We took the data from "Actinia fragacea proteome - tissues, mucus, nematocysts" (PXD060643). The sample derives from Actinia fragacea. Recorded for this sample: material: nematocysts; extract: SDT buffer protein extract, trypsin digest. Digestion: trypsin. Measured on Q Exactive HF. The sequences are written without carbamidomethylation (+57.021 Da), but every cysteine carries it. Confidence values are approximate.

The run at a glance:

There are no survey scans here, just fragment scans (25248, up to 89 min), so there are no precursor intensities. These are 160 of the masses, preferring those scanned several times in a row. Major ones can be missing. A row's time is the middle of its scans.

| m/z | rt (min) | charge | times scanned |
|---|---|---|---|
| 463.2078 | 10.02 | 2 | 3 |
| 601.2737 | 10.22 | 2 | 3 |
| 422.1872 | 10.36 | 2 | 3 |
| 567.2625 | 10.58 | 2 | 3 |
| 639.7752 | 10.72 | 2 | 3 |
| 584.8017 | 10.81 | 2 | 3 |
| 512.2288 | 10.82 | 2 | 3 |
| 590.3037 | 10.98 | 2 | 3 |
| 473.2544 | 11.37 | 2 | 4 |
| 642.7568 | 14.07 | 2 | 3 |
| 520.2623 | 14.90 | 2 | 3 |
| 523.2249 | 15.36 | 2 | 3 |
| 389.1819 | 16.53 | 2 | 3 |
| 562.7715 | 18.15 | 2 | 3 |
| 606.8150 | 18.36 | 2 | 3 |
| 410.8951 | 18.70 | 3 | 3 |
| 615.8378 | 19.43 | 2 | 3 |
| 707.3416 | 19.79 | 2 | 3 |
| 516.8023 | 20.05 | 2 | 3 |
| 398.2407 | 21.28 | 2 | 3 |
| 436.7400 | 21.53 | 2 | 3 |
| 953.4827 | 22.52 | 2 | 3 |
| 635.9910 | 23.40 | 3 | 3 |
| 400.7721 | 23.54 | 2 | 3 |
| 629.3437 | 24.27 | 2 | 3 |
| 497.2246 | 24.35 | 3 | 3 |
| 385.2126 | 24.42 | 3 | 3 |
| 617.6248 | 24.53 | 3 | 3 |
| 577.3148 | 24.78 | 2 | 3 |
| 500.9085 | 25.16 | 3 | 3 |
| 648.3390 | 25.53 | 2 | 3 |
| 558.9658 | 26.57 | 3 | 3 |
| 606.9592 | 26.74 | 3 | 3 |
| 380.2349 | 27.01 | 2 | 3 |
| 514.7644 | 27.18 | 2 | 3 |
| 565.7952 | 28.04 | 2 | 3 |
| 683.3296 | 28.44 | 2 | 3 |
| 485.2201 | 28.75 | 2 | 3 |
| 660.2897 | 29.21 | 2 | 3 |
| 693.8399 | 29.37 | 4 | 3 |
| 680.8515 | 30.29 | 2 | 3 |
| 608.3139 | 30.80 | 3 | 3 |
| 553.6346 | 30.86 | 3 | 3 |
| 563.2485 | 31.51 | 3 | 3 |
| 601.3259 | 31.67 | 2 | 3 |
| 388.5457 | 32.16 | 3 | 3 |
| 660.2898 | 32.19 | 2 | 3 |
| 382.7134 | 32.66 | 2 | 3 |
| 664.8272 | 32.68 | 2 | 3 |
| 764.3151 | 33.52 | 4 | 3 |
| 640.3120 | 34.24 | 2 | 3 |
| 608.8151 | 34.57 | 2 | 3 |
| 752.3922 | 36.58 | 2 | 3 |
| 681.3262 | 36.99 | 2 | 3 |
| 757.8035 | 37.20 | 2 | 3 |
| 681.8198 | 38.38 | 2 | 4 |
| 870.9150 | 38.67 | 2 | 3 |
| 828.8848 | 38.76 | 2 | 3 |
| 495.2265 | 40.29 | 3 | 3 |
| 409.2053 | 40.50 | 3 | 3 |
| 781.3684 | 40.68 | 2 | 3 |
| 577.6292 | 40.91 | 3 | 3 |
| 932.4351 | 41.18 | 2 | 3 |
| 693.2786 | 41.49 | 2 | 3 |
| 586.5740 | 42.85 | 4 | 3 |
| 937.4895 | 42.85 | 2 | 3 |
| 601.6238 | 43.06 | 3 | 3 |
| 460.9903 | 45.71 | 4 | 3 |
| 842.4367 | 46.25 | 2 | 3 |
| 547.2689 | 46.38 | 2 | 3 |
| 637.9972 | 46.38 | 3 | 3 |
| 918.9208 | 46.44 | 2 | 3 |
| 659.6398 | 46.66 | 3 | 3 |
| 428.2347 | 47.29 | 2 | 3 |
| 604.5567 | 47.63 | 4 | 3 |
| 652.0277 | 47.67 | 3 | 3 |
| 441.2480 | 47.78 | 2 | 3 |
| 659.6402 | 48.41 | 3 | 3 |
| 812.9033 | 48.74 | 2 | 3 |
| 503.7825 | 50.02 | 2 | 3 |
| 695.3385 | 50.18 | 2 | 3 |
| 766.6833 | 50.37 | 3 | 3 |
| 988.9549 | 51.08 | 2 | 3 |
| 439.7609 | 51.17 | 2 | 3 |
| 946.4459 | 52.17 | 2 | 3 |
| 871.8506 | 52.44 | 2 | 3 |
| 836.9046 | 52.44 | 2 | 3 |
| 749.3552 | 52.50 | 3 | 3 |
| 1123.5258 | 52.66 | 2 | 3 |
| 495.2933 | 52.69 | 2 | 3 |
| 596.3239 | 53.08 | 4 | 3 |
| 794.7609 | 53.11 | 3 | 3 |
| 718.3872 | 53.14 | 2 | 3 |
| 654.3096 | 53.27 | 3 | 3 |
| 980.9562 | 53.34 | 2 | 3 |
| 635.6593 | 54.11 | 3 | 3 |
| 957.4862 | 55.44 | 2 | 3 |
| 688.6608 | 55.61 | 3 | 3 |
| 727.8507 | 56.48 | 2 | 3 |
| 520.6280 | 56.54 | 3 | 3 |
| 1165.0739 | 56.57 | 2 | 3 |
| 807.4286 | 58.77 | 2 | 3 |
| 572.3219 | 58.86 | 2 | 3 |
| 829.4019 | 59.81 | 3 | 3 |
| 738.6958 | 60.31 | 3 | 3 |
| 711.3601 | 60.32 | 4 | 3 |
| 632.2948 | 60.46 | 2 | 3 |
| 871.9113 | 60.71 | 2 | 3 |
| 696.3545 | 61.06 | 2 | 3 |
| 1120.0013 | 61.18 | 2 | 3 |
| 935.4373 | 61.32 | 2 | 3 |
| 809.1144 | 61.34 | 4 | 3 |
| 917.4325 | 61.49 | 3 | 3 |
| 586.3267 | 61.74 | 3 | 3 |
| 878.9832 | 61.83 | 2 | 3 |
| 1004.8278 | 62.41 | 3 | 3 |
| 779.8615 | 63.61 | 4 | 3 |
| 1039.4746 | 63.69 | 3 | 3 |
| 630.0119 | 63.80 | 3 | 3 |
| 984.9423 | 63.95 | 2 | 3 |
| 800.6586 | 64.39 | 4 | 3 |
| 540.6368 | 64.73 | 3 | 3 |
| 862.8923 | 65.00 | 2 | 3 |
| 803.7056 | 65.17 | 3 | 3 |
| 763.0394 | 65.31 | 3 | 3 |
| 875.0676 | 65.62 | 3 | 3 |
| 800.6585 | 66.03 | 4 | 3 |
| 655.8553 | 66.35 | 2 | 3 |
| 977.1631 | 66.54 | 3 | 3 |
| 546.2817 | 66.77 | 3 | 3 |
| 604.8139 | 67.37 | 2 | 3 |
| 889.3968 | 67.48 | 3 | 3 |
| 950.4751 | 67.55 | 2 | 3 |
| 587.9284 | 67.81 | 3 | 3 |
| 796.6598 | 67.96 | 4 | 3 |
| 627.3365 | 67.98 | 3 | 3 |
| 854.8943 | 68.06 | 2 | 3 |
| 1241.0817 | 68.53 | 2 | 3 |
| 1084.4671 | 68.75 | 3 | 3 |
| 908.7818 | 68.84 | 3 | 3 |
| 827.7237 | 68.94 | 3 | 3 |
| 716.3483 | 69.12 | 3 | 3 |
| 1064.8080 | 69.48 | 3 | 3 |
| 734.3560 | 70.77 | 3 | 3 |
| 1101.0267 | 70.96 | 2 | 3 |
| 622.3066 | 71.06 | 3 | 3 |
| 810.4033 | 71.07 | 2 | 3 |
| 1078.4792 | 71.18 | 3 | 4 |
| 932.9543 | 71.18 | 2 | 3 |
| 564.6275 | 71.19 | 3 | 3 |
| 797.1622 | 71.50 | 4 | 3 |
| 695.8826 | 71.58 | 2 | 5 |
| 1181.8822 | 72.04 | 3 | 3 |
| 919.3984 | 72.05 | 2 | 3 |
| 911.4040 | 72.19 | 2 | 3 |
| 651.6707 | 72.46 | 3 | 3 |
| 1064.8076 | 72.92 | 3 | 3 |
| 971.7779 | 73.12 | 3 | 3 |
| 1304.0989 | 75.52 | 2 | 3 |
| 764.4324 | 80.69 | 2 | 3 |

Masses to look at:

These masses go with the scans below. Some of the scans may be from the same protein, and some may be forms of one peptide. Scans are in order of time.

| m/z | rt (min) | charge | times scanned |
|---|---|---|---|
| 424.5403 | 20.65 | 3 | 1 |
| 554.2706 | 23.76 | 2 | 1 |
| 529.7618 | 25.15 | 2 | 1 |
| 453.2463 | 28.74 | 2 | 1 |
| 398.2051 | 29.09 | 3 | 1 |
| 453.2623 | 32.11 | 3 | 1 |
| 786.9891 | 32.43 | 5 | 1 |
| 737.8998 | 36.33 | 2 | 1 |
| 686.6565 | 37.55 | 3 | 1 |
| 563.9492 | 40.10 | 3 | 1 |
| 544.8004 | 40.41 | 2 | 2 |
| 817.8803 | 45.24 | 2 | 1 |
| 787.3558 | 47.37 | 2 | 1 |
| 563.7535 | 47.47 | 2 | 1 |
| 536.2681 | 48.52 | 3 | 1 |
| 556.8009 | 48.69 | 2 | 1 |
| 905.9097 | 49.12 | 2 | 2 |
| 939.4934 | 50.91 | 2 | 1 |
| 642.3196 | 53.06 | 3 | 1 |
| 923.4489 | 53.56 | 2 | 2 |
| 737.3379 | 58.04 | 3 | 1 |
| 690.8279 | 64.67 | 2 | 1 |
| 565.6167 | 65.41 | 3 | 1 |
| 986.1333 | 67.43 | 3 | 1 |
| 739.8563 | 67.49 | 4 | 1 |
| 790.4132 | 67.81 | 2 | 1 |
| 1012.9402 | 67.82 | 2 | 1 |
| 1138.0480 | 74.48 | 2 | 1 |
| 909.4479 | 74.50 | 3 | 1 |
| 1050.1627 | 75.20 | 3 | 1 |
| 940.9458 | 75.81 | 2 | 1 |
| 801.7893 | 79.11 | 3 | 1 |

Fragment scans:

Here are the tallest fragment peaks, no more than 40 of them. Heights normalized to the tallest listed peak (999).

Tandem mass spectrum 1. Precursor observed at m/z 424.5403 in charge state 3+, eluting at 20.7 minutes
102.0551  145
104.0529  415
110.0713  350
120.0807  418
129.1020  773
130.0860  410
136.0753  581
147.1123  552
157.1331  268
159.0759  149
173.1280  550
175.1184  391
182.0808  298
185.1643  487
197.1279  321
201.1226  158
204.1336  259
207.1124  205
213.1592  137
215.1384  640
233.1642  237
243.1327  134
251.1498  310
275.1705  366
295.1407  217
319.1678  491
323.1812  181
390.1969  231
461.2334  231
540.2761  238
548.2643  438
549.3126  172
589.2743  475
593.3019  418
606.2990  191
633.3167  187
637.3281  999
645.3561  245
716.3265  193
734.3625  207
Fragment matches:
m/z 104.0529: immonium M
m/z 110.0713: immonium H
m/z 129.1020: y1-H2O
m/z 130.0860: y1-NH3
m/z 147.1123: y1
m/z 204.1336: y2
m/z 251.1498: b2
m/z 275.1705: y3
m/z 390.1969: y4
m/z 461.2334: y5
m/z 548.2643: y6
m/z 593.3019: b6
Interpretation: LHGVADMSADAGK 99%
Source protein: Uncharacterized protein LOC116290565 (LOC116290565, A0A6P8HLJ6, Actinia tenebrosa)

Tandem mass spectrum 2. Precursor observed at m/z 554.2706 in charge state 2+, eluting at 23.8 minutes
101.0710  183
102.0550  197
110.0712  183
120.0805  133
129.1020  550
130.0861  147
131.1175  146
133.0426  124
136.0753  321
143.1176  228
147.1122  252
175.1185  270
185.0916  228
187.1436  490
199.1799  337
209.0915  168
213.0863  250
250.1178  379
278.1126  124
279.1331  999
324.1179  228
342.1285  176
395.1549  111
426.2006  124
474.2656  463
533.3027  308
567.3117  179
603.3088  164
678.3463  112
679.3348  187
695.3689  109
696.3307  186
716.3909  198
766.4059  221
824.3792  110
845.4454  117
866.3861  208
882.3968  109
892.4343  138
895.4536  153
Fragment matches:
m/z 101.0710: immonium Q
m/z 102.0550: immonium E
m/z 129.1020: y1-H2O
m/z 130.0861: y1-NH3
m/z 136.0753: immonium Y
m/z 147.1122: y1
m/z 185.0916: a2
m/z 213.0863: b2
m/z 324.1179: b3-H2O
m/z 342.1285: b3
m/z 395.1549: b4-H2O
m/z 567.3117: y5
m/z 678.3463: y6-NH3
m/z 695.3689: y6
m/z 766.4059: y7
m/z 895.4536: y8
Interpretation: DPEAQGSYLK 99%
Source protein: Vesicular integral-membrane protein VIP36-like (LOC116299838, A0A6P8I771, Actinia tenebrosa)

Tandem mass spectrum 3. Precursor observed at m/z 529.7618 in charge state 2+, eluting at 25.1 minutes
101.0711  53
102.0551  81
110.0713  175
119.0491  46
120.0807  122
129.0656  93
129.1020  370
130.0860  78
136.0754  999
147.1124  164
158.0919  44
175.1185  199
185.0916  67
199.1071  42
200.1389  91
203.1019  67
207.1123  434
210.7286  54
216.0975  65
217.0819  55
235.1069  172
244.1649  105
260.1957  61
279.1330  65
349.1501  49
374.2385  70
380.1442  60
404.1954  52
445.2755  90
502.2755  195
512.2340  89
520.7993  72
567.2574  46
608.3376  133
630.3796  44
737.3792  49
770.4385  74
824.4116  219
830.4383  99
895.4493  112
Fragment matches:
m/z 102.0551: immonium E
m/z 129.1020: y1-H2O
m/z 130.0860: y1-NH3
m/z 136.0754: immonium Y
m/z 147.1124: y1
m/z 207.1123: a2
m/z 217.0819: SE internal
m/z 235.1069: b2
m/z 260.1957: y2
m/z 349.1501: YAN internal
m/z 374.2385: y3
m/z 380.1442: SEY internal
m/z 404.1954: y7-NH3²⁺
m/z 445.2755: y4
m/z 608.3376: y5
m/z 737.3792: y6
m/z 824.4116: y7
m/z 895.4493: y8
Interpretation: YASEYANLK 99%
Source protein: Di-N-acetylchitobiase (LOC116293825, A0A6P8HN95, Actinia tenebrosa)

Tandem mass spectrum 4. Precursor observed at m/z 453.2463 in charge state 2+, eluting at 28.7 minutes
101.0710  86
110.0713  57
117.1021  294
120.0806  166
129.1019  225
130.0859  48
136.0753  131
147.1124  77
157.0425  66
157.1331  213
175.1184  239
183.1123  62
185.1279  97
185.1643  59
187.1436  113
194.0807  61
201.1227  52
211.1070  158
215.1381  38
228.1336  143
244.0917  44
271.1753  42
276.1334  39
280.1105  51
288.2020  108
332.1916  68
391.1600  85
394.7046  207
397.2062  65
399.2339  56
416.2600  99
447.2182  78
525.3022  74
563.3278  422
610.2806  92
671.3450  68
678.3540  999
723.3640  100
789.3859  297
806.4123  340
Fragment matches:
m/z 101.0710: immonium Q
m/z 120.0806: immonium F
m/z 175.1184: y1
m/z 211.1070: b2-NH3
m/z 228.1336: b2
m/z 244.0917: QD internal
m/z 271.1753: y2-NH3
m/z 276.1334: FQ internal
m/z 288.2020: y2
m/z 391.1600: QDF internal
m/z 394.7046: y6-H2O²⁺
m/z 399.2339: y3-NH3
m/z 416.2600: y3
m/z 563.3278: y4
m/z 678.3540: y5
m/z 789.3859: y6-NH3
m/z 806.4123: y6
Interpretation: VQDFQIR 99%
Source protein: Myoferlin-like isoform X1 (LOC116291256, A0A6P8HCV5, Actinia tenebrosa)

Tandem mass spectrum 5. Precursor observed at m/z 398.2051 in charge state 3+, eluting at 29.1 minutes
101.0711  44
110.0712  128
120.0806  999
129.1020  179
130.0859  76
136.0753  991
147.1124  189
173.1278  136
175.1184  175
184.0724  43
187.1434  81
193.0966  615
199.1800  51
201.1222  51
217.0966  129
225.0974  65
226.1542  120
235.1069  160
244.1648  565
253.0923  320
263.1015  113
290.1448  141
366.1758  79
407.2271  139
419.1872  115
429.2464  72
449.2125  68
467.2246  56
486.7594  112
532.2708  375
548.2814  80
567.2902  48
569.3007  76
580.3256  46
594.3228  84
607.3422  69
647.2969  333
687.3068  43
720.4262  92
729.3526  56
Fragment matches:
m/z 110.0712: immonium H
m/z 129.1020: y1-H2O
m/z 130.0859: y1-NH3
m/z 136.0753: immonium Y
m/z 147.1124: y1
m/z 173.1278: TV-CO internal
m/z 193.0966: a2
m/z 201.1222: TV internal
m/z 225.0974: DH-CO internal
m/z 226.1542: y2-H2O
m/z 244.1648: y2
m/z 253.0923: DH internal
m/z 366.1758: DHL internal
m/z 407.2271: y3
m/z 429.2464: y7²⁺
m/z 467.2246: DHLT internal
m/z 486.7594: y8²⁺
m/z 607.3422: y5
m/z 687.3068: b6
m/z 720.4262: y6
Interpretation: GYDHLTVYPK 99%
Source protein: Myoferlin-like isoform X1 (LOC116291256, A0A6P8HCV5, Actinia tenebrosa)

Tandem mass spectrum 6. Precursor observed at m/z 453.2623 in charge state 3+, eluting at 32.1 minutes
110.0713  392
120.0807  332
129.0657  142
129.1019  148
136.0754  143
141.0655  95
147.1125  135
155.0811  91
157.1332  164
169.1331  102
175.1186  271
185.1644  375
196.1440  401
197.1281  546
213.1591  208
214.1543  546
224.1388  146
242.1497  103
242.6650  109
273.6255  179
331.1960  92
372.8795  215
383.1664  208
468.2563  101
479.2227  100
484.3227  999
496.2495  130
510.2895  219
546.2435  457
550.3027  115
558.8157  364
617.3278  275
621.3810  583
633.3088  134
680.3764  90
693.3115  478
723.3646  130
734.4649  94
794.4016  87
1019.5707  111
Fragment matches: -
Interpretation: no peptide assigned

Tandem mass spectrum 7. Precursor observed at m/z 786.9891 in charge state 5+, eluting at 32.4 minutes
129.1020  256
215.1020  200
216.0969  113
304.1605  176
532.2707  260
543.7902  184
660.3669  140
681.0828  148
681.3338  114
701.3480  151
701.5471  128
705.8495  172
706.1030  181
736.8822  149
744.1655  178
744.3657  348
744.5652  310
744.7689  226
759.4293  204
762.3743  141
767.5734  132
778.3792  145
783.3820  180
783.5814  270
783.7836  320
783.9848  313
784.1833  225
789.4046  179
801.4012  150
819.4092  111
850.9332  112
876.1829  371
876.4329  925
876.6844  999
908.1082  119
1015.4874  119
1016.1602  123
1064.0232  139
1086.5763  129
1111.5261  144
Fragment matches: -
Interpretation: unassigned

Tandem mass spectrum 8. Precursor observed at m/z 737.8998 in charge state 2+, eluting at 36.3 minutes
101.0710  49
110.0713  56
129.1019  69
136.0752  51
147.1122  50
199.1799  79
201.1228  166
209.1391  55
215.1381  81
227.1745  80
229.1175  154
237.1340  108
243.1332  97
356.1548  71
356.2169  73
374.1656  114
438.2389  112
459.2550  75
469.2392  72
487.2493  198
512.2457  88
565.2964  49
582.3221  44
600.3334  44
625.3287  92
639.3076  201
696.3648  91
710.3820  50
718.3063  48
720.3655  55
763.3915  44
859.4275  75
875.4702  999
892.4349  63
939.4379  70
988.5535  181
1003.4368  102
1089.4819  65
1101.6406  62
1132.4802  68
Fragment matches:
m/z 101.0710: immonium Q
m/z 199.1799: II-CO internal
m/z 227.1745: II internal
m/z 356.1548: b4-H2O
m/z 374.1656: b4
m/z 438.2389: y9²⁺
m/z 459.2550: a5
m/z 469.2392: b5-H2O
m/z 487.2493: b5
m/z 582.3221: b6-H2O
m/z 600.3334: b6
m/z 875.4702: y9
m/z 988.5535: y10
m/z 1101.6406: y11
Interpretation: TGSQIIPPSPGPAPR 60%
Source protein: Myoferlin-like isoform X1 (LOC116291256, A0A6P8HCV5, Actinia tenebrosa), if the peptide is right

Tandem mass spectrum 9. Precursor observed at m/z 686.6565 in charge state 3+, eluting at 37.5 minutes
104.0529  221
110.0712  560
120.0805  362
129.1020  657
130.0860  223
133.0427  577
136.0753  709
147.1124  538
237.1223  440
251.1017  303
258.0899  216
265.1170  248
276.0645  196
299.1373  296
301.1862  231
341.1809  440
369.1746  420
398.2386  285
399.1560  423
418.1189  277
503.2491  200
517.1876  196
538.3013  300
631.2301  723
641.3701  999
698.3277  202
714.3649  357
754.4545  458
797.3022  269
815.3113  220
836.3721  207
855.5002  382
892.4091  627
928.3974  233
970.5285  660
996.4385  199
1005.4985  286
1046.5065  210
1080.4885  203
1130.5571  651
Fragment matches:
m/z 129.1020: y1-H2O
m/z 130.0860: y1-NH3
m/z 133.0427: a1
m/z 147.1124: y1
m/z 258.0899: b2
m/z 276.0645: CD internal
m/z 301.1862: y3
m/z 398.2386: y4
m/z 418.1189: b3
m/z 517.1876: b4
m/z 631.2301: b5
m/z 641.3701: y6
m/z 714.3649: y13²⁺
m/z 754.4545: y7
m/z 797.3022: b7-H2O
m/z 815.3113: b7
m/z 855.5002: y8
m/z 928.3974: b8
m/z 970.5285: y9
m/z 1130.5571: y10
Interpretation: CPCVNPSLCDTISRPPGK 95%
Source protein: Di-N-acetylchitobiase (LOC116293825, A0A6P8HN95, Actinia tenebrosa)

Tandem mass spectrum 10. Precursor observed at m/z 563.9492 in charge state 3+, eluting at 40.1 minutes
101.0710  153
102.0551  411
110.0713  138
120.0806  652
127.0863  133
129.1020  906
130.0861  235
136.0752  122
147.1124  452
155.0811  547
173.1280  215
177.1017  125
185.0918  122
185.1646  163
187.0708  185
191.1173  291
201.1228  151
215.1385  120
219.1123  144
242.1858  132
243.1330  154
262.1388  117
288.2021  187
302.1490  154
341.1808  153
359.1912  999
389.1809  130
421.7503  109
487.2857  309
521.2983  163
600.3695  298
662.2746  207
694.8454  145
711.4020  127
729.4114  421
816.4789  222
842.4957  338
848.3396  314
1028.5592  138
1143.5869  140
Fragment matches:
m/z 102.0551: immonium E
m/z 120.0806: immonium F
m/z 127.0863: a2
m/z 129.1020: y1-H2O
m/z 130.0861: y1-NH3
m/z 147.1124: y1
m/z 155.0811: b2
m/z 187.0708: AD internal
m/z 215.1385: EL-CO internal
m/z 242.1858: LK internal
m/z 243.1330: EL internal
m/z 262.1388: y2
m/z 302.1490: b3
m/z 341.1808: y3-H2O
m/z 359.1912: y3
m/z 389.1809: b4
m/z 421.7503: y7²⁺
m/z 487.2857: y4
m/z 600.3695: y5
m/z 662.2746: b7
m/z 694.8454: y13²⁺
m/z 711.4020: y6-H2O
m/z 729.4114: y6
m/z 842.4957: y7
m/z 848.3396: b9
m/z 1028.5592: y9
m/z 1143.5869: y10
Interpretation: PGFSSADGELELKPDK 99%
Source protein: Myoferlin-like isoform X1 (LOC116291256, A0A6P8HCV5, Actinia tenebrosa)

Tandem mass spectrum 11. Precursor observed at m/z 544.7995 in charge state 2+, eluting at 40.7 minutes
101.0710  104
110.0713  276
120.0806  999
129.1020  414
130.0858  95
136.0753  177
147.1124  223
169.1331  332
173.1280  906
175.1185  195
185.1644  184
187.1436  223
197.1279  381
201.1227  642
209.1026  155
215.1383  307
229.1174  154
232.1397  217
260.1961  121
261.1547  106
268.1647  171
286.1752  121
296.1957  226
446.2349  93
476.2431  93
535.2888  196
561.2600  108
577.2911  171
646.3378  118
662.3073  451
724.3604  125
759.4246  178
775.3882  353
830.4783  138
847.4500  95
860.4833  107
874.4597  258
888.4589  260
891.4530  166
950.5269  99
Fragment matches:
m/z 175.1185: y1
m/z 187.1436: a2
m/z 197.1279: b2-H2O
m/z 215.1383: b2
m/z 232.1397: y2
m/z 296.1957: b3-H2O
m/z 446.2349: y4
m/z 561.2600: y5
m/z 662.3073: y6
m/z 775.3882: y7
m/z 874.4597: y8
Interpretation: LTVLTDVDGR 99%
Source protein: Vesicular integral-membrane protein VIP36-like (LOC116299838, A0A6P8I771, Actinia tenebrosa)

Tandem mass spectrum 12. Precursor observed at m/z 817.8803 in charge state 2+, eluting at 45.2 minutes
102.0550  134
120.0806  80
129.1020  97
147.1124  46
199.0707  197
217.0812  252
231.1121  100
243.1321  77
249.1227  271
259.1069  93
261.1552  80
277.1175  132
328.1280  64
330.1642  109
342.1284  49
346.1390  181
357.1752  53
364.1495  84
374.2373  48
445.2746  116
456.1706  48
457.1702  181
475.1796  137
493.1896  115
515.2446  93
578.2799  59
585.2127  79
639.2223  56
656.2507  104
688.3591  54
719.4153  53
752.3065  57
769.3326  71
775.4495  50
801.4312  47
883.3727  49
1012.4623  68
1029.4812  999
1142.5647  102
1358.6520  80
Fragment matches:
m/z 102.0550: a1
m/z 120.0806: immonium F
m/z 129.1020: y1-H2O
m/z 147.1124: y1
m/z 199.0707: SE-H2O internal
m/z 217.0812: SE internal
m/z 243.1321: EL internal
m/z 249.1227: a2
m/z 259.1069: b2-H2O
m/z 261.1552: y2
m/z 277.1175: b2
m/z 330.1642: SEL internal
m/z 342.1284: PDE internal
m/z 346.1390: b3-H2O
m/z 364.1495: b3
m/z 374.2373: y3
m/z 445.2746: y4
m/z 456.1706: PDEN internal
m/z 475.1796: b4-H2O
m/z 493.1896: b4
m/z 515.2446: y9²⁺
m/z 585.2127: PDENE internal
m/z 656.2507: PDENEA internal
m/z 688.3591: y6
m/z 1012.4623: y9-NH3
m/z 1029.4812: y9
m/z 1142.5647: y10
Interpretation: EFSELPDENEALNK 99%
Source protein: Myoferlin-like isoform X1 (LOC116291256, A0A6P8HCV5, Actinia tenebrosa)

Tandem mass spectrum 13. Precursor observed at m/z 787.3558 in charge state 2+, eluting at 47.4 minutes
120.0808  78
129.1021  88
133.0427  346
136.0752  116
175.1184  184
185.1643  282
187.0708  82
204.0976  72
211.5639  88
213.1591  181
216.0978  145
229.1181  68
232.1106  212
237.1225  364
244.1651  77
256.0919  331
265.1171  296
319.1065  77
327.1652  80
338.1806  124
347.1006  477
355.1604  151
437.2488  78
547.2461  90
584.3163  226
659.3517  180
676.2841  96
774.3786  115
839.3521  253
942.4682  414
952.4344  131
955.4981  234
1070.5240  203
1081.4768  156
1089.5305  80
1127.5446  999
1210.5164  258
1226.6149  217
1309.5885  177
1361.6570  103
Fragment matches:
m/z 136.0752: immonium Y
m/z 175.1184: y1
m/z 237.1225: a2
m/z 265.1171: b2
m/z 547.2461: y4
m/z 676.2841: y5
m/z 839.3521: y6
m/z 952.4344: y7
m/z 1081.4768: y8
m/z 1210.5164: y9
m/z 1309.5885: y10
Interpretation: TYVEELYEQEDR 99%
Source protein: Myoferlin-like isoform X1 (LOC116291256, A0A6P8HCV5, Actinia tenebrosa)

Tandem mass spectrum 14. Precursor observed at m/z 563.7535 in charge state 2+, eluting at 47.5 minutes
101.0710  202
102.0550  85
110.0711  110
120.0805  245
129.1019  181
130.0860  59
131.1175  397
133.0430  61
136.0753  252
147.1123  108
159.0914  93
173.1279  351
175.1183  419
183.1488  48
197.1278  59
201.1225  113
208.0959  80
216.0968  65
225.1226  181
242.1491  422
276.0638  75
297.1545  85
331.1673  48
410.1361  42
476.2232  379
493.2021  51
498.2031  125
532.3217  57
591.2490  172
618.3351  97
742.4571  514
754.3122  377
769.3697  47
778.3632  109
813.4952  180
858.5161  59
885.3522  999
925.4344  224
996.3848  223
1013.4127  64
Fragment matches:
m/z 101.0710: immonium Q
m/z 136.0753: immonium Y
m/z 159.0914: immonium W
m/z 175.1183: y1
m/z 225.1226: b2-NH3
m/z 242.1491: b2
m/z 410.1361: MYD internal
m/z 476.2232: y3
m/z 498.2031: y7-H2O²⁺
m/z 591.2490: y4
m/z 754.3122: y5
m/z 885.3522: y6
m/z 996.3848: y7-NH3
m/z 1013.4127: y7
Interpretation: LQMYDWDR 99%
Source protein: Myoferlin-like isoform X1 (LOC116291256, A0A6P8HCV5, Actinia tenebrosa)

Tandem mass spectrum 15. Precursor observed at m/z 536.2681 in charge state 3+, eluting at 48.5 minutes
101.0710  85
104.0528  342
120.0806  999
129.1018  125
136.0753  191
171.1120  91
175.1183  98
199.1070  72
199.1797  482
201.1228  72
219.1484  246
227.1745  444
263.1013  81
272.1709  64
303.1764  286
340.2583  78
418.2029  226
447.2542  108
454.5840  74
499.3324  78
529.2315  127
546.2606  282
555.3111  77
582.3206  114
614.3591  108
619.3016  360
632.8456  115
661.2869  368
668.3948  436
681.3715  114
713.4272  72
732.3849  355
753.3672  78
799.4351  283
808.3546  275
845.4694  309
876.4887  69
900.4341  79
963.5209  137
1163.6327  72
Fragment matches:
m/z 101.0710: immonium Q
m/z 104.0528: immonium M
m/z 120.0806: immonium F
m/z 175.1183: y1
m/z 201.1228: LS internal
m/z 263.1013: FD internal
m/z 303.1764: y3
m/z 418.2029: y4
m/z 529.2315: y5-NH3
m/z 546.2606: y5
m/z 555.3111: b5
m/z 661.2869: y6
m/z 668.3948: b6
m/z 799.4351: b7
m/z 808.3546: y7
Interpretation: KPELSLMFDQDAGR 99%
Source protein: Myoferlin-like isoform X1 (LOC116291256, A0A6P8HCV5, Actinia tenebrosa)
Likely co-fragmented peptide: FVPTSLSYVDKVPR, 3+, precursor 536.63. Ions: y2 272.1709, y4 499.3324, y5 614.3591, y6 713.4272, b7 732.3849, y7 876.4887, y8 963.5209, y10 1163.6327

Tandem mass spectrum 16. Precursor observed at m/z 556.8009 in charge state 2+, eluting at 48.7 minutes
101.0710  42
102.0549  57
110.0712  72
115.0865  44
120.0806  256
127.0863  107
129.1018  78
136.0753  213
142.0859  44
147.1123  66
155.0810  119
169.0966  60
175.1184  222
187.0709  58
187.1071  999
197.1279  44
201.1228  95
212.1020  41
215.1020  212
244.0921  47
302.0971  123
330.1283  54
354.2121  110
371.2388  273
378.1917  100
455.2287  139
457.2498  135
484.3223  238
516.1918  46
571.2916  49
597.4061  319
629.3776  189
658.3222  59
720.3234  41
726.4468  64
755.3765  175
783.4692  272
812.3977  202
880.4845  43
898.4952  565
Fragment matches:
m/z 102.0549: immonium E
m/z 175.1184: y1
m/z 187.0709: GE internal
m/z 187.1071: a2
m/z 197.1279: PV internal
m/z 215.1020: b2
m/z 302.0971: DGE internal
m/z 330.1283: b3
m/z 354.2121: y3-NH3
m/z 371.2388: y3
m/z 484.3223: y4
m/z 516.1918: b5
m/z 597.4061: y5
m/z 726.4468: y6
m/z 783.4692: y7
m/z 880.4845: y8-H2O
m/z 898.4952: y8
Interpretation: DVDGEILPVR 99%
Source protein: Myoferlin-like isoform X1 (LOC116291256, A0A6P8HCV5, Actinia tenebrosa)

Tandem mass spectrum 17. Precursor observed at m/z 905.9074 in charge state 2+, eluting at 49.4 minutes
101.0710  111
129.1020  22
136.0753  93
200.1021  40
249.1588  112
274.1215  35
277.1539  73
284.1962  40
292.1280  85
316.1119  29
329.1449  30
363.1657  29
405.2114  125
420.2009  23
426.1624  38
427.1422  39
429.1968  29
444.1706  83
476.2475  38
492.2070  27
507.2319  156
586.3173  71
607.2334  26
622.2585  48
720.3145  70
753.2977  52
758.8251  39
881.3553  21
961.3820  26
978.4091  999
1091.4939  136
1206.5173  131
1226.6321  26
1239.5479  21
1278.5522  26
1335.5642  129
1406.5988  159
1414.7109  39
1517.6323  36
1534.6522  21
Fragment matches:
m/z 101.0710: immonium Q
m/z 136.0753: immonium Y
m/z 200.1021: QA internal
m/z 249.1588: a2
m/z 277.1539: b2
m/z 292.1280: YQ internal
m/z 316.1119: AED internal
m/z 329.1449: QAE internal
m/z 363.1657: YQA internal
m/z 405.2114: b3
m/z 420.2009: y4
m/z 429.1968: AEDI internal
m/z 444.1706: QAED internal
m/z 476.2475: b4
m/z 492.2070: YQAE internal
m/z 507.2319: y5
m/z 622.2585: y6
m/z 720.3145: b6
m/z 753.2977: y7
m/z 758.8251: y14-H2O²⁺
m/z 881.3553: y8
m/z 961.3820: y9-NH3
m/z 978.4091: y9
m/z 1091.4939: y10
m/z 1206.5173: y11
m/z 1335.5642: y12
m/z 1406.5988: y13
m/z 1517.6323: y14-NH3
m/z 1534.6522: y14
Interpretation: IYQAEDIPQMDSGMGR 99%
Source protein: Myoferlin-like isoform X1 (LOC116291256, A0A6P8HCV5, Actinia tenebrosa)

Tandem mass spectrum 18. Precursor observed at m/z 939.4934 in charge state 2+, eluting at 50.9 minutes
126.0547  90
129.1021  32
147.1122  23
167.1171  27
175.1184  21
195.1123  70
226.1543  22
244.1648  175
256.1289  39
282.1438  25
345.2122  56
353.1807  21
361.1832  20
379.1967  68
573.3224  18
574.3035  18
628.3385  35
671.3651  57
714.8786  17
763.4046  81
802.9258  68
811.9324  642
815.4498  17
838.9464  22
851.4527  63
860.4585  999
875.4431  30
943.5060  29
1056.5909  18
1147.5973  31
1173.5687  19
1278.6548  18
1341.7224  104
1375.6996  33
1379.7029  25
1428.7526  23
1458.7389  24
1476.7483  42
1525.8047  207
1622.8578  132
Fragment matches:
m/z 129.1021: y1-H2O
m/z 147.1122: y1
m/z 167.1171: PP-CO internal
m/z 195.1123: PP internal
m/z 226.1543: y2-H2O
m/z 244.1648: y2
m/z 256.1289: b3
m/z 282.1438: PPS internal
m/z 345.2122: y3
m/z 353.1807: b4
m/z 379.1967: PPPS internal
m/z 573.3224: y5
m/z 671.3651: y12²⁺
m/z 714.8786: y13²⁺
m/z 763.4046: y14²⁺
m/z 802.9258: y15-H2O²⁺
m/z 811.9324: y15²⁺
m/z 815.4498: y7
m/z 851.4527: y16-H2O²⁺
m/z 860.4585: y16²⁺
m/z 943.5060: y8
m/z 1056.5909: y9
m/z 1341.7224: y12
m/z 1428.7526: y13
m/z 1525.8047: y14
m/z 1622.8578: y15
Interpretation: SAPPPSPSTLQIEVETPK 99%
Source protein: Myoferlin-like isoform X1 (LOC116291256, A0A6P8HCV5, Actinia tenebrosa)

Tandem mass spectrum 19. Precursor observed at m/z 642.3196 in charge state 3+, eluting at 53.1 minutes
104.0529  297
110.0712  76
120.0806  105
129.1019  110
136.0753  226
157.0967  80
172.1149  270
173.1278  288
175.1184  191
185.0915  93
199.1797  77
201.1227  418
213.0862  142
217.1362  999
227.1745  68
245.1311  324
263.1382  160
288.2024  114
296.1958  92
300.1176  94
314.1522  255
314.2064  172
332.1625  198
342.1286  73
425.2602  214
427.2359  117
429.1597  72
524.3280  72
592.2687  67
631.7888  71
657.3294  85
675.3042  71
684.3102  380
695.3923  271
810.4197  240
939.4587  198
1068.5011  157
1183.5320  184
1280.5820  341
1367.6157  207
Fragment matches:
m/z 104.0529: immonium M
m/z 110.0712: immonium H
m/z 157.0967: SP-CO internal
m/z 173.1278: LS-CO internal
m/z 175.1184: y1
m/z 185.0915: SP internal
m/z 199.1797: LI-CO internal
m/z 201.1227: LS internal
m/z 213.0862: PD internal
m/z 217.1362: a2
m/z 227.1745: LI internal
m/z 245.1311: b2
m/z 288.2024: y2
m/z 296.1958: LSL-H2O internal
m/z 300.1176: SPD internal
m/z 314.1522: b3-H2O
m/z 314.2064: LSL internal
m/z 332.1625: b3
m/z 342.1286: PDE internal
m/z 425.2602: y3
m/z 427.2359: b4-H2O
m/z 429.1597: SPDE internal
m/z 524.3280: y4
m/z 592.2687: y10²⁺
m/z 631.7888: y11-H2O²⁺
m/z 675.3042: y12-H2O²⁺
m/z 684.3102: y12²⁺
m/z 695.3923: y6
m/z 810.4197: y7
m/z 939.4587: y8
m/z 1068.5011: y9
m/z 1183.5320: y10
m/z 1280.5820: y11
m/z 1367.6157: y12
Interpretation: MLSLISPDEEDGNVHIR 99%
Source protein: Myoferlin-like isoform X1 (LOC116291256, A0A6P8HCV5, Actinia tenebrosa)

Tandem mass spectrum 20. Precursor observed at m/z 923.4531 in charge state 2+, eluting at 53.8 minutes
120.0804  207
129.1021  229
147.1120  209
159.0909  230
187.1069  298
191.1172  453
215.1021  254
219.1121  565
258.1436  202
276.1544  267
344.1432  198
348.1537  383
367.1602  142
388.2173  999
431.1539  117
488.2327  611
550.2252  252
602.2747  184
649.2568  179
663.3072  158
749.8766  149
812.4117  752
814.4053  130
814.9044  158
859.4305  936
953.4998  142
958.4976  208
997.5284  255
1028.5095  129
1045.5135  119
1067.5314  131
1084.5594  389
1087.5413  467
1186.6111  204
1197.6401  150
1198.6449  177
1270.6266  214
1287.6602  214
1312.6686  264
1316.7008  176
Fragment matches:
m/z 120.0804: immonium F
m/z 129.1021: y1-H2O
m/z 147.1120: y1
m/z 159.0909: immonium W
m/z 191.1172: a2
m/z 219.1121: b2
m/z 258.1436: y2-H2O
m/z 276.1544: y2
m/z 348.1537: b3
m/z 431.1539: EWD internal
m/z 488.2327: y4
m/z 602.2747: y5
m/z 649.2568: b5
m/z 749.8766: y13²⁺
m/z 812.4117: y7
m/z 814.4053: y14²⁺
m/z 814.9044: y14²⁺ isotope
m/z 997.5284: y9
m/z 1067.5314: y10-NH3
m/z 1084.5594: y10
m/z 1197.6401: y11
m/z 1198.6449: y11 isotope
m/z 1312.6686: y12
Interpretation: AFEWDLSGKPLNPDEK 99%
Source protein: Myoferlin-like isoform X1 (LOC116291256, A0A6P8HCV5, Actinia tenebrosa)
Likely co-fragmented peptide: DVESQTVEVPVICGGEK, 2+, precursor 923.44. Ions: b2 215.1021, b3 344.1432, y5 550.2252, y6 663.3072, y8 859.4305, y9 958.4976, y10 1087.5413, y11 1186.6111, y12 1287.6602

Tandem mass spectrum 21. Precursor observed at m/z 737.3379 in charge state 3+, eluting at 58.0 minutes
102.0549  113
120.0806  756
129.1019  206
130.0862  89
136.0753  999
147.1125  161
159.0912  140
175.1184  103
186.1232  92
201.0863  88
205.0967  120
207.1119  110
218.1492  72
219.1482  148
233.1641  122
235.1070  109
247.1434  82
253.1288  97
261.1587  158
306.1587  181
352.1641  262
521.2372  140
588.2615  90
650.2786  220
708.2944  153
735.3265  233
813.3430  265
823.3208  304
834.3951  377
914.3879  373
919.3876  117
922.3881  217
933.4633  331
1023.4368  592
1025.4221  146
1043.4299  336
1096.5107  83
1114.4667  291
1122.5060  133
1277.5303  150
Fragment matches:
m/z 102.0549: immonium E
m/z 120.0806: immonium F
m/z 129.1019: y1-H2O
m/z 130.0862: y1-NH3
m/z 136.0753: immonium Y
m/z 147.1125: y1
m/z 186.1232: b2
m/z 201.0863: AE internal
m/z 207.1119: YA-CO internal
m/z 219.1482: FV-CO internal
m/z 235.1070: YA internal
m/z 247.1434: FV internal
m/z 521.2372: y4
m/z 588.2615: b6
m/z 650.2786: y5
m/z 735.3265: b7
m/z 813.3430: y6
m/z 834.3951: b8
m/z 914.3879: y7
m/z 933.4633: b9
m/z 1023.4368: b18-H2O²⁺
m/z 1025.4221: y8-H2O
m/z 1043.4299: y8
m/z 1114.4667: y9
m/z 1277.5303: y10
Interpretation: GKSEGEFVVYAETYENEMK 99%
Source protein: Myoferlin-like isoform X1 (LOC116291256, A0A6P8HCV5, Actinia tenebrosa)

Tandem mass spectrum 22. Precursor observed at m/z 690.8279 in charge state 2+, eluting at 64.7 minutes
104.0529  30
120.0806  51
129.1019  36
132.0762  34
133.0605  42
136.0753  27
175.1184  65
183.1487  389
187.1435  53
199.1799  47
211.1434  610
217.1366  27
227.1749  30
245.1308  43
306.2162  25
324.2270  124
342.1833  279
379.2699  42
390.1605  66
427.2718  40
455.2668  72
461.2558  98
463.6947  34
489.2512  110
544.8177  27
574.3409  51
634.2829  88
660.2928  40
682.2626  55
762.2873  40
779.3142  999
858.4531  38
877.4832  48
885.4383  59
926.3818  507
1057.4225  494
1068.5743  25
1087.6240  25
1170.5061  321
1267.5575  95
Fragment matches:
m/z 104.0529: immonium M
m/z 120.0806: immonium F
m/z 175.1184: y1
m/z 183.1487: a2
m/z 211.1434: b2
m/z 217.1366: LM-CO internal
m/z 245.1308: LM internal
m/z 306.2162: b3-H2O
m/z 324.2270: b3
m/z 342.1833: PLM internal
m/z 390.1605: y6²⁺
m/z 427.2718: a4
m/z 455.2668: b4
m/z 463.6947: y7²⁺
m/z 489.2512: PLMF internal
m/z 634.2829: y10²⁺
m/z 682.2626: y5
m/z 762.2873: y6-NH3
m/z 779.3142: y6
m/z 926.3818: y7
m/z 1057.4225: y8
m/z 1170.5061: y9
m/z 1267.5575: y10
Interpretation: IPLMFPSMCER 99%
Source protein: Myoferlin-like isoform X1 (LOC116291256, A0A6P8HCV5, Actinia tenebrosa)

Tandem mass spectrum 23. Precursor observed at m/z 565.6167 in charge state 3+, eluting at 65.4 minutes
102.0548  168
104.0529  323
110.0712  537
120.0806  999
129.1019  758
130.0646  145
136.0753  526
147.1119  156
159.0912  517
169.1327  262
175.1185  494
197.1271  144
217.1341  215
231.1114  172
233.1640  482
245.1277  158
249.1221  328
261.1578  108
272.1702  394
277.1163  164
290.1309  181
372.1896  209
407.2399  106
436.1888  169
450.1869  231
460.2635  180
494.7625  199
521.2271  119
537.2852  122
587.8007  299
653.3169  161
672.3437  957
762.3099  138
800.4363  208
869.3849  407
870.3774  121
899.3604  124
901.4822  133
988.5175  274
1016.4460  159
Fragment matches:
m/z 102.0548: a1
m/z 104.0529: immonium M
m/z 120.0806: immonium F
m/z 159.0912: immonium W
m/z 175.1185: y1
m/z 233.1640: FL-CO internal
m/z 249.1221: a2
m/z 261.1578: FL internal
m/z 277.1163: b2
m/z 372.1896: b3-H2O
m/z 460.2635: y3
m/z 494.7625: y8²⁺
m/z 587.8007: y9²⁺
m/z 653.3169: y10²⁺
m/z 672.3437: y5
m/z 800.4363: y6
m/z 901.4822: y7
m/z 988.5175: y8
Interpretation: EFLMWSTKPDVWR 99%
Source protein: Di-N-acetylchitobiase (LOC116293825, A0A6P8HN95, Actinia tenebrosa)

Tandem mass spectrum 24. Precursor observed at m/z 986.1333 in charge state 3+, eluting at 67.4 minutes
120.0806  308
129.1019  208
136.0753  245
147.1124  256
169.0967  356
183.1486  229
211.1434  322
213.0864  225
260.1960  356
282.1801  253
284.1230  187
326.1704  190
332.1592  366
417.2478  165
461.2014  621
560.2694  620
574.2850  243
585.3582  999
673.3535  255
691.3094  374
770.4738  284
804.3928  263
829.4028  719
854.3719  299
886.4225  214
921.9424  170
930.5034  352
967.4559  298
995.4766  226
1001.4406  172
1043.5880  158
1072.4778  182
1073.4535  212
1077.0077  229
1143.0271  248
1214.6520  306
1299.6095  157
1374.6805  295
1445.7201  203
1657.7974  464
Fragment matches:
m/z 120.0806: immonium F
m/z 129.1019: y1-H2O
m/z 136.0753: immonium Y
m/z 147.1124: y1
m/z 169.0967: PA internal
m/z 183.1486: a2
m/z 211.1434: b2
m/z 213.0864: PD internal
m/z 260.1960: y2
m/z 282.1801: b3
m/z 284.1230: PDA internal
m/z 326.1704: PVE internal
m/z 332.1592: PAY internal
m/z 461.2014: PAYE internal
m/z 560.2694: PAYEV internal
m/z 574.2850: b5
m/z 585.3582: y5
m/z 673.3535: b6
m/z 691.3094: PAYEVM internal
m/z 770.4738: y7
m/z 804.3928: b7
m/z 829.4028: y15²⁺
m/z 886.4225: y16²⁺
m/z 921.9424: y17²⁺
m/z 930.5034: y8
m/z 967.4559: b8
m/z 995.4766: y18²⁺
m/z 1043.5880: y9
m/z 1077.0077: y19²⁺
m/z 1214.6520: y11
m/z 1299.6095: b11
m/z 1374.6805: y12
m/z 1445.7201: y13
m/z 1657.7974: y15
Interpretation: IPAYEVMYFANPDACGNLCGKPVEIK 90%
Source protein: Myoferlin-like isoform X1 (LOC116291256, A0A6P8HCV5, Actinia tenebrosa)

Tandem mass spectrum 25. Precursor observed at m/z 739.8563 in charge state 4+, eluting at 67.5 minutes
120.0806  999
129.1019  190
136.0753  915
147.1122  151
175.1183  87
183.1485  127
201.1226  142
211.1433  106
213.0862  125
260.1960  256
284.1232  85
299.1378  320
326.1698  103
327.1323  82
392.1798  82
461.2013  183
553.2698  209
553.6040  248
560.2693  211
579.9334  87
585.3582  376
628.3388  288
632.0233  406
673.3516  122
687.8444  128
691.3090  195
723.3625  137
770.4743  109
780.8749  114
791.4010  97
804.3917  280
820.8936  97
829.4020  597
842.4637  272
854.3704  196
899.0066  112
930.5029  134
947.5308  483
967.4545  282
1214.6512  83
The same neutral mass as scan 24, in a different charge state and at about the same time. Recurring here: that scan's b8, y1, y2, y5, y7, y8, y11 and y15²⁺.
Fragment matches:
m/z 120.0806: immonium F
m/z 129.1019: y1-H2O
m/z 136.0753: immonium Y
m/z 147.1122: y1
m/z 183.1485: a2
m/z 211.1433: b2
m/z 213.0862: PD internal
m/z 260.1960: y2
m/z 284.1232: PDA internal
m/z 326.1698: PVE internal
m/z 392.1798: YEV internal
m/z 461.2013: PAYE internal
m/z 553.2698: y15³⁺
m/z 553.6040: y15³⁺ isotope
m/z 560.2693: PAYEV internal
m/z 585.3582: y5
m/z 673.3516: b6
m/z 687.8444: y12²⁺
m/z 691.3090: PAYEVM internal
m/z 723.3625: y13²⁺
m/z 770.4743: y7
m/z 780.8749: y14²⁺
m/z 804.3917: b7
m/z 820.8936: y15-NH3²⁺
m/z 829.4020: y15²⁺
m/z 930.5029: y8
m/z 967.4545: b8
m/z 1214.6512: y11
Interpretation: IPAYEVMYFANPDACGNLCGKPVEIK 99%
Source protein: Myoferlin-like isoform X1 (LOC116291256, A0A6P8HCV5, Actinia tenebrosa)

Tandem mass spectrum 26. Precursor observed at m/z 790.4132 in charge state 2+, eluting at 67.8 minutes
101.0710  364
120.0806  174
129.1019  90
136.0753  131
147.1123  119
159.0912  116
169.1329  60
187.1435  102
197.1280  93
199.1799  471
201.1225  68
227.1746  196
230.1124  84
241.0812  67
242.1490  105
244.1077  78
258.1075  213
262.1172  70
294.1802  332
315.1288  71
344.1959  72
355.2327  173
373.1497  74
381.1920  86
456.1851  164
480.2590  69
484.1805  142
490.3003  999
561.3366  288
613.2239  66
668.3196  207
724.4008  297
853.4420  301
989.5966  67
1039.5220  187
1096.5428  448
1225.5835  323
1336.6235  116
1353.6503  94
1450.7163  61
Fragment matches:
m/z 101.0710: immonium Q
m/z 120.0806: immonium F
m/z 129.1019: y1-H2O
m/z 136.0753: immonium Y
m/z 147.1123: y1
m/z 159.0912: immonium W
m/z 169.1329: PV-CO internal
m/z 197.1280: PV internal
m/z 199.1799: a2
m/z 227.1746: b2
m/z 230.1124: QE-CO internal
m/z 242.1490: LQ internal
m/z 244.1077: GW internal
m/z 258.1075: QE internal
m/z 294.1802: y2
m/z 315.1288: QEG internal
m/z 344.1959: PVF internal
m/z 355.2327: b3
m/z 373.1497: EGW internal
m/z 490.3003: y4
m/z 561.3366: y5
m/z 668.3196: y11-H2O²⁺
m/z 724.4008: y6
m/z 853.4420: y7
m/z 1039.5220: y8
m/z 1096.5428: y9
m/z 1225.5835: y10
m/z 1336.6235: y11-NH3
m/z 1353.6503: y11
Interpretation: LLQEGWEYAPVFK 99%
Source protein: Myoferlin-like isoform X1 (LOC116291256, A0A6P8HCV5, Actinia tenebrosa)

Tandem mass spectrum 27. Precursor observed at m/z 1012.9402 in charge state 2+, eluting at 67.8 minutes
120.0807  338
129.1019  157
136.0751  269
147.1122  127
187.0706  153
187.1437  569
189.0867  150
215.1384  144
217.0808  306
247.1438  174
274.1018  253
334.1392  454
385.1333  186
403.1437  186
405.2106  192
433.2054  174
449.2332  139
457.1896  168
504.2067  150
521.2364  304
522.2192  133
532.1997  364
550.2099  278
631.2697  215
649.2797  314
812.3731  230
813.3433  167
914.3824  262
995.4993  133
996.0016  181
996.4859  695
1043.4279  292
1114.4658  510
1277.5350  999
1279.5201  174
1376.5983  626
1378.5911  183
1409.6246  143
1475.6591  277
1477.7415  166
Relative to scan 21, this peptide measures about 185.13 Da lighter. Shared peaks include scan 21's y1, y4, y6, y7, y8, y9 and y10. Moved by the same mass: that scan's b6 to 403.1437 (b4 here), b7 to 550.2099 (b5 here), b8 to 649.2797 (b6 here).
Fragment matches:
m/z 120.0807: immonium F
m/z 129.1019: y1-H2O
m/z 136.0751: immonium Y
m/z 147.1122: y1
m/z 187.0706: EG internal
m/z 189.0867: a2
m/z 217.0808: b2
m/z 247.1438: FV internal
m/z 274.1018: b3
m/z 334.1392: GEF internal
m/z 385.1333: b4-H2O
m/z 403.1437: b4
m/z 433.2054: GEFV internal
m/z 504.2067: y4-NH3
m/z 521.2364: y4
m/z 522.2192: y8²⁺
m/z 532.1997: b5-H2O
m/z 550.2099: b5
m/z 631.2697: b6-H2O
m/z 649.2797: b6
m/z 813.3433: y6
m/z 914.3824: y7
m/z 1043.4279: y8
m/z 1114.4658: y9
m/z 1277.5350: y10
m/z 1376.5983: y11
m/z 1475.6591: y12
Interpretation: SEGEFVVYAETYENEMK 99%
Source protein: Myoferlin-like isoform X1 (LOC116291256, A0A6P8HCV5, Actinia tenebrosa)

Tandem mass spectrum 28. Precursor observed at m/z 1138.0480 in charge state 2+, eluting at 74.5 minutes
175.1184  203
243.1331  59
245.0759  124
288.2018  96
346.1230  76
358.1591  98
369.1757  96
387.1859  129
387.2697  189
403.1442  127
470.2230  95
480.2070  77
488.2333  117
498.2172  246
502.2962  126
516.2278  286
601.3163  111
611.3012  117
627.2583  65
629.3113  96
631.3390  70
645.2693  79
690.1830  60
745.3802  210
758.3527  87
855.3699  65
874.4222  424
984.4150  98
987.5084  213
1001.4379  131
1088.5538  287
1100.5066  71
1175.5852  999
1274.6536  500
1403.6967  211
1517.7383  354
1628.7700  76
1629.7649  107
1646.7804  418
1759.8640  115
Fragment matches:
m/z 175.1184: y1
m/z 243.1331: EI internal
m/z 245.0759: DE internal
m/z 288.2018: y2
m/z 346.1230: TDE internal
m/z 358.1591: DEI internal
m/z 369.1757: b4-H2O
m/z 387.1859: b4
m/z 387.2697: y3
m/z 403.1442: GTDE internal
m/z 488.2333: a5
m/z 498.2172: b5-H2O
m/z 502.2962: y4
m/z 516.2278: b5
m/z 601.3163: a6
m/z 611.3012: b6-H2O
m/z 629.3113: b6
m/z 631.3390: y5
m/z 745.3802: y6
m/z 758.3527: b7
m/z 855.3699: b8-NH3
m/z 874.4222: y7
m/z 984.4150: b9-NH3
m/z 987.5084: y8
m/z 1001.4379: b9
m/z 1088.5538: y9
m/z 1100.5066: b10
m/z 1175.5852: y10
m/z 1274.6536: y11
m/z 1403.6967: y12
m/z 1517.7383: y13
m/z 1628.7700: y14-H2O
m/z 1629.7649: y14-NH3
m/z 1646.7804: y14
m/z 1759.8640: y15
Interpretation: LGTDEIENEVSTIENEDVIR 99%
Source protein: Myoferlin-like isoform X1 (LOC116291256, A0A6P8HCV5, Actinia tenebrosa)

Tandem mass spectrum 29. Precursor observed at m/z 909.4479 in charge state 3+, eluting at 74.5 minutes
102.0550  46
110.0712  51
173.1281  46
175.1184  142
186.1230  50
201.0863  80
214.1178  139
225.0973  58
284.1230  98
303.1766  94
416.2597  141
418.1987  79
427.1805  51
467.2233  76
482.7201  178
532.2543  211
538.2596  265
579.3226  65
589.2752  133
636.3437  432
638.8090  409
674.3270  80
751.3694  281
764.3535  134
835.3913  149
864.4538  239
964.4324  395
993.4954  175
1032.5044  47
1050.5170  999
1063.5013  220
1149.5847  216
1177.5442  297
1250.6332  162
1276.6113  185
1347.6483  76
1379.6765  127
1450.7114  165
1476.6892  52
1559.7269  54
Fragment matches:
m/z 102.0550: immonium E
m/z 110.0712: immonium H
m/z 175.1184: y1
m/z 186.1230: VN-CO internal
m/z 201.0863: EA internal
m/z 214.1178: VN internal
m/z 225.0973: b2
m/z 303.1766: y2
m/z 416.2597: y3
m/z 418.1987: b8²⁺
m/z 427.1805: EAPE internal
m/z 467.2233: b4
m/z 482.7201: b9²⁺
m/z 532.2543: b10²⁺
m/z 538.2596: b5
m/z 579.3226: y4
m/z 589.2752: b11²⁺
m/z 636.3437: y5
m/z 638.8090: b12²⁺
m/z 674.3270: b13²⁺
m/z 751.3694: y6
m/z 764.3535: b7
m/z 835.3913: b8
m/z 864.4538: y7
m/z 964.4324: b9
m/z 993.4954: y8
m/z 1032.5044: y9-H2O
m/z 1050.5170: y9
m/z 1063.5013: b10
m/z 1149.5847: y10
m/z 1177.5442: b11
m/z 1250.6332: y11
m/z 1276.6113: b12
m/z 1347.6483: b13
m/z 1379.6765: y12
m/z 1450.7114: y13
m/z 1476.6892: b14
m/z 1559.7269: b15-H2O
Interpretation: HSLEAPEAEVNVAETVGELDGYLQR 99%
Source protein: Myoferlin-like isoform X1 (LOC116291256, A0A6P8HCV5, Actinia tenebrosa)

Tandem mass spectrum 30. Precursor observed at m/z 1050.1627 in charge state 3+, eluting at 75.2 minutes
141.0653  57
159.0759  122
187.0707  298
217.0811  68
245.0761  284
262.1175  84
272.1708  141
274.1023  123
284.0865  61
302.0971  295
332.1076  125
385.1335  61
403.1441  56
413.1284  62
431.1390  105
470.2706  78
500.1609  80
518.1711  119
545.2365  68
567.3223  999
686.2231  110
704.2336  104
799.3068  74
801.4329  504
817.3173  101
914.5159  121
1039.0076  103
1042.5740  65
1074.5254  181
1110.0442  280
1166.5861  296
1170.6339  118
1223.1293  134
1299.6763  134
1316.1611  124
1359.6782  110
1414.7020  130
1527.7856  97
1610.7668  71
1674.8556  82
Fragment matches:
m/z 159.0759: a2
m/z 187.0707: b2
m/z 217.0811: ES internal
m/z 245.0761: ED internal
m/z 272.1708: y2
m/z 274.1023: a3
m/z 284.0865: b3-H2O
m/z 302.0971: b3
m/z 332.1076: DES internal
m/z 403.1441: a4
m/z 413.1284: b4-H2O
m/z 431.1390: b4
m/z 470.2706: y4
m/z 500.1609: b5-H2O
m/z 518.1711: b5
m/z 567.3223: y5
m/z 686.2231: b7-H2O
m/z 704.2336: b7
m/z 799.3068: b8-H2O
m/z 801.4329: y7
m/z 817.3173: b8
m/z 914.5159: y8
m/z 1039.0076: y18²⁺
m/z 1042.5740: y9
m/z 1074.5254: y19²⁺
m/z 1110.0442: y20²⁺
m/z 1166.5861: y21²⁺
m/z 1170.6339: y11
m/z 1223.1293: y22²⁺
m/z 1299.6763: y12
m/z 1316.1611: y24²⁺
m/z 1359.6782: y25²⁺
m/z 1414.7020: y13
m/z 1527.7856: y14
m/z 1674.8556: y15
Interpretation: GEDESGEILAACELFLDEGAQLPHPPTPR 90%
Source protein: Myoferlin-like isoform X1 (LOC116291256, A0A6P8HCV5, Actinia tenebrosa)

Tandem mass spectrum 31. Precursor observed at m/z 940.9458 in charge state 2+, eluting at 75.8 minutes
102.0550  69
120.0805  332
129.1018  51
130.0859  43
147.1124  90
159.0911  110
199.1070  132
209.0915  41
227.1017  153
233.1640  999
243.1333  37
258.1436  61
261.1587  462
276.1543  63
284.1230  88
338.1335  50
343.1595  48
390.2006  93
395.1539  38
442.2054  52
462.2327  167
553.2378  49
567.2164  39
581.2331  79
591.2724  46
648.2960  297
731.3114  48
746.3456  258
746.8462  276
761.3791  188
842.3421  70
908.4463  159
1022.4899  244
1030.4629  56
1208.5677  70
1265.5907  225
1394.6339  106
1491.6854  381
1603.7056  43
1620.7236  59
Fragment matches:
m/z 102.0550: immonium E
m/z 120.0805: immonium F
m/z 129.1018: y1-H2O
m/z 130.0859: y1-NH3
m/z 147.1124: y1
m/z 159.0911: immonium W
m/z 199.1070: EP-CO internal
m/z 209.0915: EP-H2O internal
m/z 227.1017: EP internal
m/z 233.1640: a2
m/z 243.1333: IE internal
m/z 258.1436: y2-H2O
m/z 261.1587: b2
m/z 276.1543: y2
m/z 284.1230: PEG internal
m/z 390.2006: b3
m/z 462.2327: y3
m/z 591.2724: y4
m/z 648.2960: y5
m/z 731.3114: PEGWNF internal
m/z 746.3456: y12²⁺
m/z 746.8462: y12²⁺ isotope
m/z 761.3791: y6
m/z 908.4463: y7
m/z 1022.4899: y8
m/z 1208.5677: y9
m/z 1265.5907: y10
m/z 1394.6339: y11
m/z 1491.6854: y12
m/z 1603.7056: y13-NH3
m/z 1620.7236: y13
Interpretation: FIEPEGWNFLGEWEK 99%
Source protein: Myoferlin-like isoform X1 (LOC116291256, A0A6P8HCV5, Actinia tenebrosa)

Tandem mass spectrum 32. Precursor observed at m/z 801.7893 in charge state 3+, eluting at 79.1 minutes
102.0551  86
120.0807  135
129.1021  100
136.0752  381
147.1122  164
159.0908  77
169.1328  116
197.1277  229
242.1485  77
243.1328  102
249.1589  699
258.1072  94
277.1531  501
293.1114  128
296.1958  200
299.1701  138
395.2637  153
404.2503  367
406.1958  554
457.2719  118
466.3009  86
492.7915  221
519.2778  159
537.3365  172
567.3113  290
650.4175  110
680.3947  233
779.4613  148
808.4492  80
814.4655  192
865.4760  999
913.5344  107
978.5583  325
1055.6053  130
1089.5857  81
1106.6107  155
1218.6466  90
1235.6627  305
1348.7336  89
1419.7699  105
Fragment matches:
m/z 102.0551: immonium E
m/z 129.1021: y1-H2O
m/z 136.0752: immonium Y
m/z 147.1122: y1
m/z 169.1328: PV-CO internal
m/z 197.1277: PV internal
m/z 242.1485: QL internal
m/z 243.1328: EL internal
m/z 249.1589: a2
m/z 258.1072: EQ internal
m/z 277.1531: b2
m/z 293.1114: YE internal
m/z 296.1958: PVV internal
m/z 299.1701: QLG internal
m/z 395.2637: PVVV internal
m/z 404.2503: y4
m/z 406.1958: b3
m/z 466.3009: PVVVA internal
m/z 519.2778: b4
m/z 537.3365: PVVVAA internal
m/z 567.3113: y5
m/z 680.3947: y6
m/z 808.4492: y7
m/z 814.4655: b7
m/z 865.4760: y8
m/z 913.5344: b8
m/z 978.5583: y9
m/z 1055.6053: b10
m/z 1089.5857: y10-NH3
m/z 1106.6107: y10
m/z 1235.6627: y11
m/z 1348.7336: y12
m/z 1419.7699: y13
Interpretation: LYELPVVVAAIEQLGQLYGTVK 99%
Source protein: Uncharacterized protein LOC116290565 (LOC116290565, A0A6P8HLJ6, Actinia tenebrosa)

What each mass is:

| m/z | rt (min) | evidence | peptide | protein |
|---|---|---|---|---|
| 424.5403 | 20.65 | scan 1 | LHGVADMSADAGK | Uncharacterized protein LOC116290565 (A0A6P8HLJ6) |
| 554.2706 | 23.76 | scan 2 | DPEAQGSYLK | Vesicular integral-membrane protein VIP36-like (A0A6P8I771) |
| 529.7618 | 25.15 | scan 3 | YASEYANLK | Di-N-acetylchitobiase (A0A6P8HN95) |
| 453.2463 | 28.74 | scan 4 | VQDFQIR | Myoferlin-like isoform X1 (A0A6P8HCV5) |
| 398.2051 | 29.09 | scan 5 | GYDHLTVYPK | Myoferlin-like isoform X1 (A0A6P8HCV5) |
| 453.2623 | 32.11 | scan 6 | unassigned | - |
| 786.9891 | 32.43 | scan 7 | unassigned | - |
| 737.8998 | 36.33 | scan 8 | TGSQIIPPSPGPAPR (uncertain) | Myoferlin-like isoform X1 (A0A6P8HCV5), if the peptide is right |
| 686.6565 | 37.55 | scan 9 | CPCVNPSLCDTISRPPGK | Di-N-acetylchitobiase (A0A6P8HN95) |
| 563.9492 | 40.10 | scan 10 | PGFSSADGELELKPDK | Myoferlin-like isoform X1 (A0A6P8HCV5) |
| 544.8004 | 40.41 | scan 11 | LTVLTDVDGR | Vesicular integral-membrane protein VIP36-like (A0A6P8I771) |
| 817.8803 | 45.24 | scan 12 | EFSELPDENEALNK | Myoferlin-like isoform X1 (A0A6P8HCV5) |
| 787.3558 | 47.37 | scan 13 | TYVEELYEQEDR | Myoferlin-like isoform X1 (A0A6P8HCV5) |
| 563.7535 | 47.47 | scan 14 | LQMYDWDR | Myoferlin-like isoform X1 (A0A6P8HCV5) |
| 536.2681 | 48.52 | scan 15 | KPELSLMFDQDAGR | Myoferlin-like isoform X1 (A0A6P8HCV5) |
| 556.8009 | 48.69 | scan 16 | DVDGEILPVR | Myoferlin-like isoform X1 (A0A6P8HCV5) |
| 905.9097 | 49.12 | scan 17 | IYQAEDIPQMDSGMGR | Myoferlin-like isoform X1 (A0A6P8HCV5) |
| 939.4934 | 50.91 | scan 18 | SAPPPSPSTLQIEVETPK | Myoferlin-like isoform X1 (A0A6P8HCV5) |
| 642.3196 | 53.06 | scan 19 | MLSLISPDEEDGNVHIR | Myoferlin-like isoform X1 (A0A6P8HCV5) |
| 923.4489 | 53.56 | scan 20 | AFEWDLSGKPLNPDEK | Myoferlin-like isoform X1 (A0A6P8HCV5) |
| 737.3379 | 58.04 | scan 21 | GKSEGEFVVYAETYENEMK | Myoferlin-like isoform X1 (A0A6P8HCV5) |
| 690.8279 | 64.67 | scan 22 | IPLMFPSMCER | Myoferlin-like isoform X1 (A0A6P8HCV5) |
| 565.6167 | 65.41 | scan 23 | EFLMWSTKPDVWR | Di-N-acetylchitobiase (A0A6P8HN95) |
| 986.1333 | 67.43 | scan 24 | IPAYEVMYFANPDACGNLCGKPVEIK | Myoferlin-like isoform X1 (A0A6P8HCV5) |
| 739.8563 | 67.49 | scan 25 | IPAYEVMYFANPDACGNLCGKPVEIK | Myoferlin-like isoform X1 (A0A6P8HCV5) |
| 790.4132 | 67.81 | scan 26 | LLQEGWEYAPVFK | Myoferlin-like isoform X1 (A0A6P8HCV5) |
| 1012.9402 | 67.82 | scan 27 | SEGEFVVYAETYENEMK | Myoferlin-like isoform X1 (A0A6P8HCV5) |
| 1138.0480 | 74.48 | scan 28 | LGTDEIENEVSTIENEDVIR | Myoferlin-like isoform X1 (A0A6P8HCV5) |
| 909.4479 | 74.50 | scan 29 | HSLEAPEAEVNVAETVGELDGYLQR | Myoferlin-like isoform X1 (A0A6P8HCV5) |
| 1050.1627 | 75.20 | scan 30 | GEDESGEILAACELFLDEGAQLPHPPTPR | Myoferlin-like isoform X1 (A0A6P8HCV5) |
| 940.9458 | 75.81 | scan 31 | FIEPEGWNFLGEWEK | Myoferlin-like isoform X1 (A0A6P8HCV5) |
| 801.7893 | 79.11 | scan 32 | LYELPVVVAAIEQLGQLYGTVK | Uncharacterized protein LOC116290565 (A0A6P8HLJ6) |

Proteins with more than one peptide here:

- Scans 1 and 32: 2 peptides of Uncharacterized protein LOC116290565 (LOC116290565, A0A6P8HLJ6, Actinia tenebrosa). These scans cover residues 28-49 and 237-249 of its 371 residues.
- Scans 2 and 11: 2 peptides of Vesicular integral-membrane protein VIP36-like (LOC116299838, A0A6P8I771, Actinia tenebrosa). These scans cover residues 26-35 and 205-214 of its 338 residues.
- Scans 3, 9 and 23: 3 peptides of Di-N-acetylchitobiase (LOC116293825, A0A6P8HN95, Actinia tenebrosa). These scans cover residues 23-53 and 327-335 of its 379 residues.
- Scans 4, 5, 10, 12, 13, 14, 15, 16, 17, 18, 19, 20, 21, 22, 24, 25, 26, 27, 28, 29, 30 and 31: 21 peptides of Myoferlin-like isoform X1 (LOC116291256, A0A6P8HCV5, Actinia tenebrosa). These scans cover residues 50-65, 194-200, 387-402, 459-469, 472-479, 521-534, 554-573, 756-780, 811-836, 876-894, 907-951, 953-964, 1064-1076, 1275-1313, 1422-1439, 1583-1599 and 1605-1614 of its 2198 residues. Scan 8 may belong here too.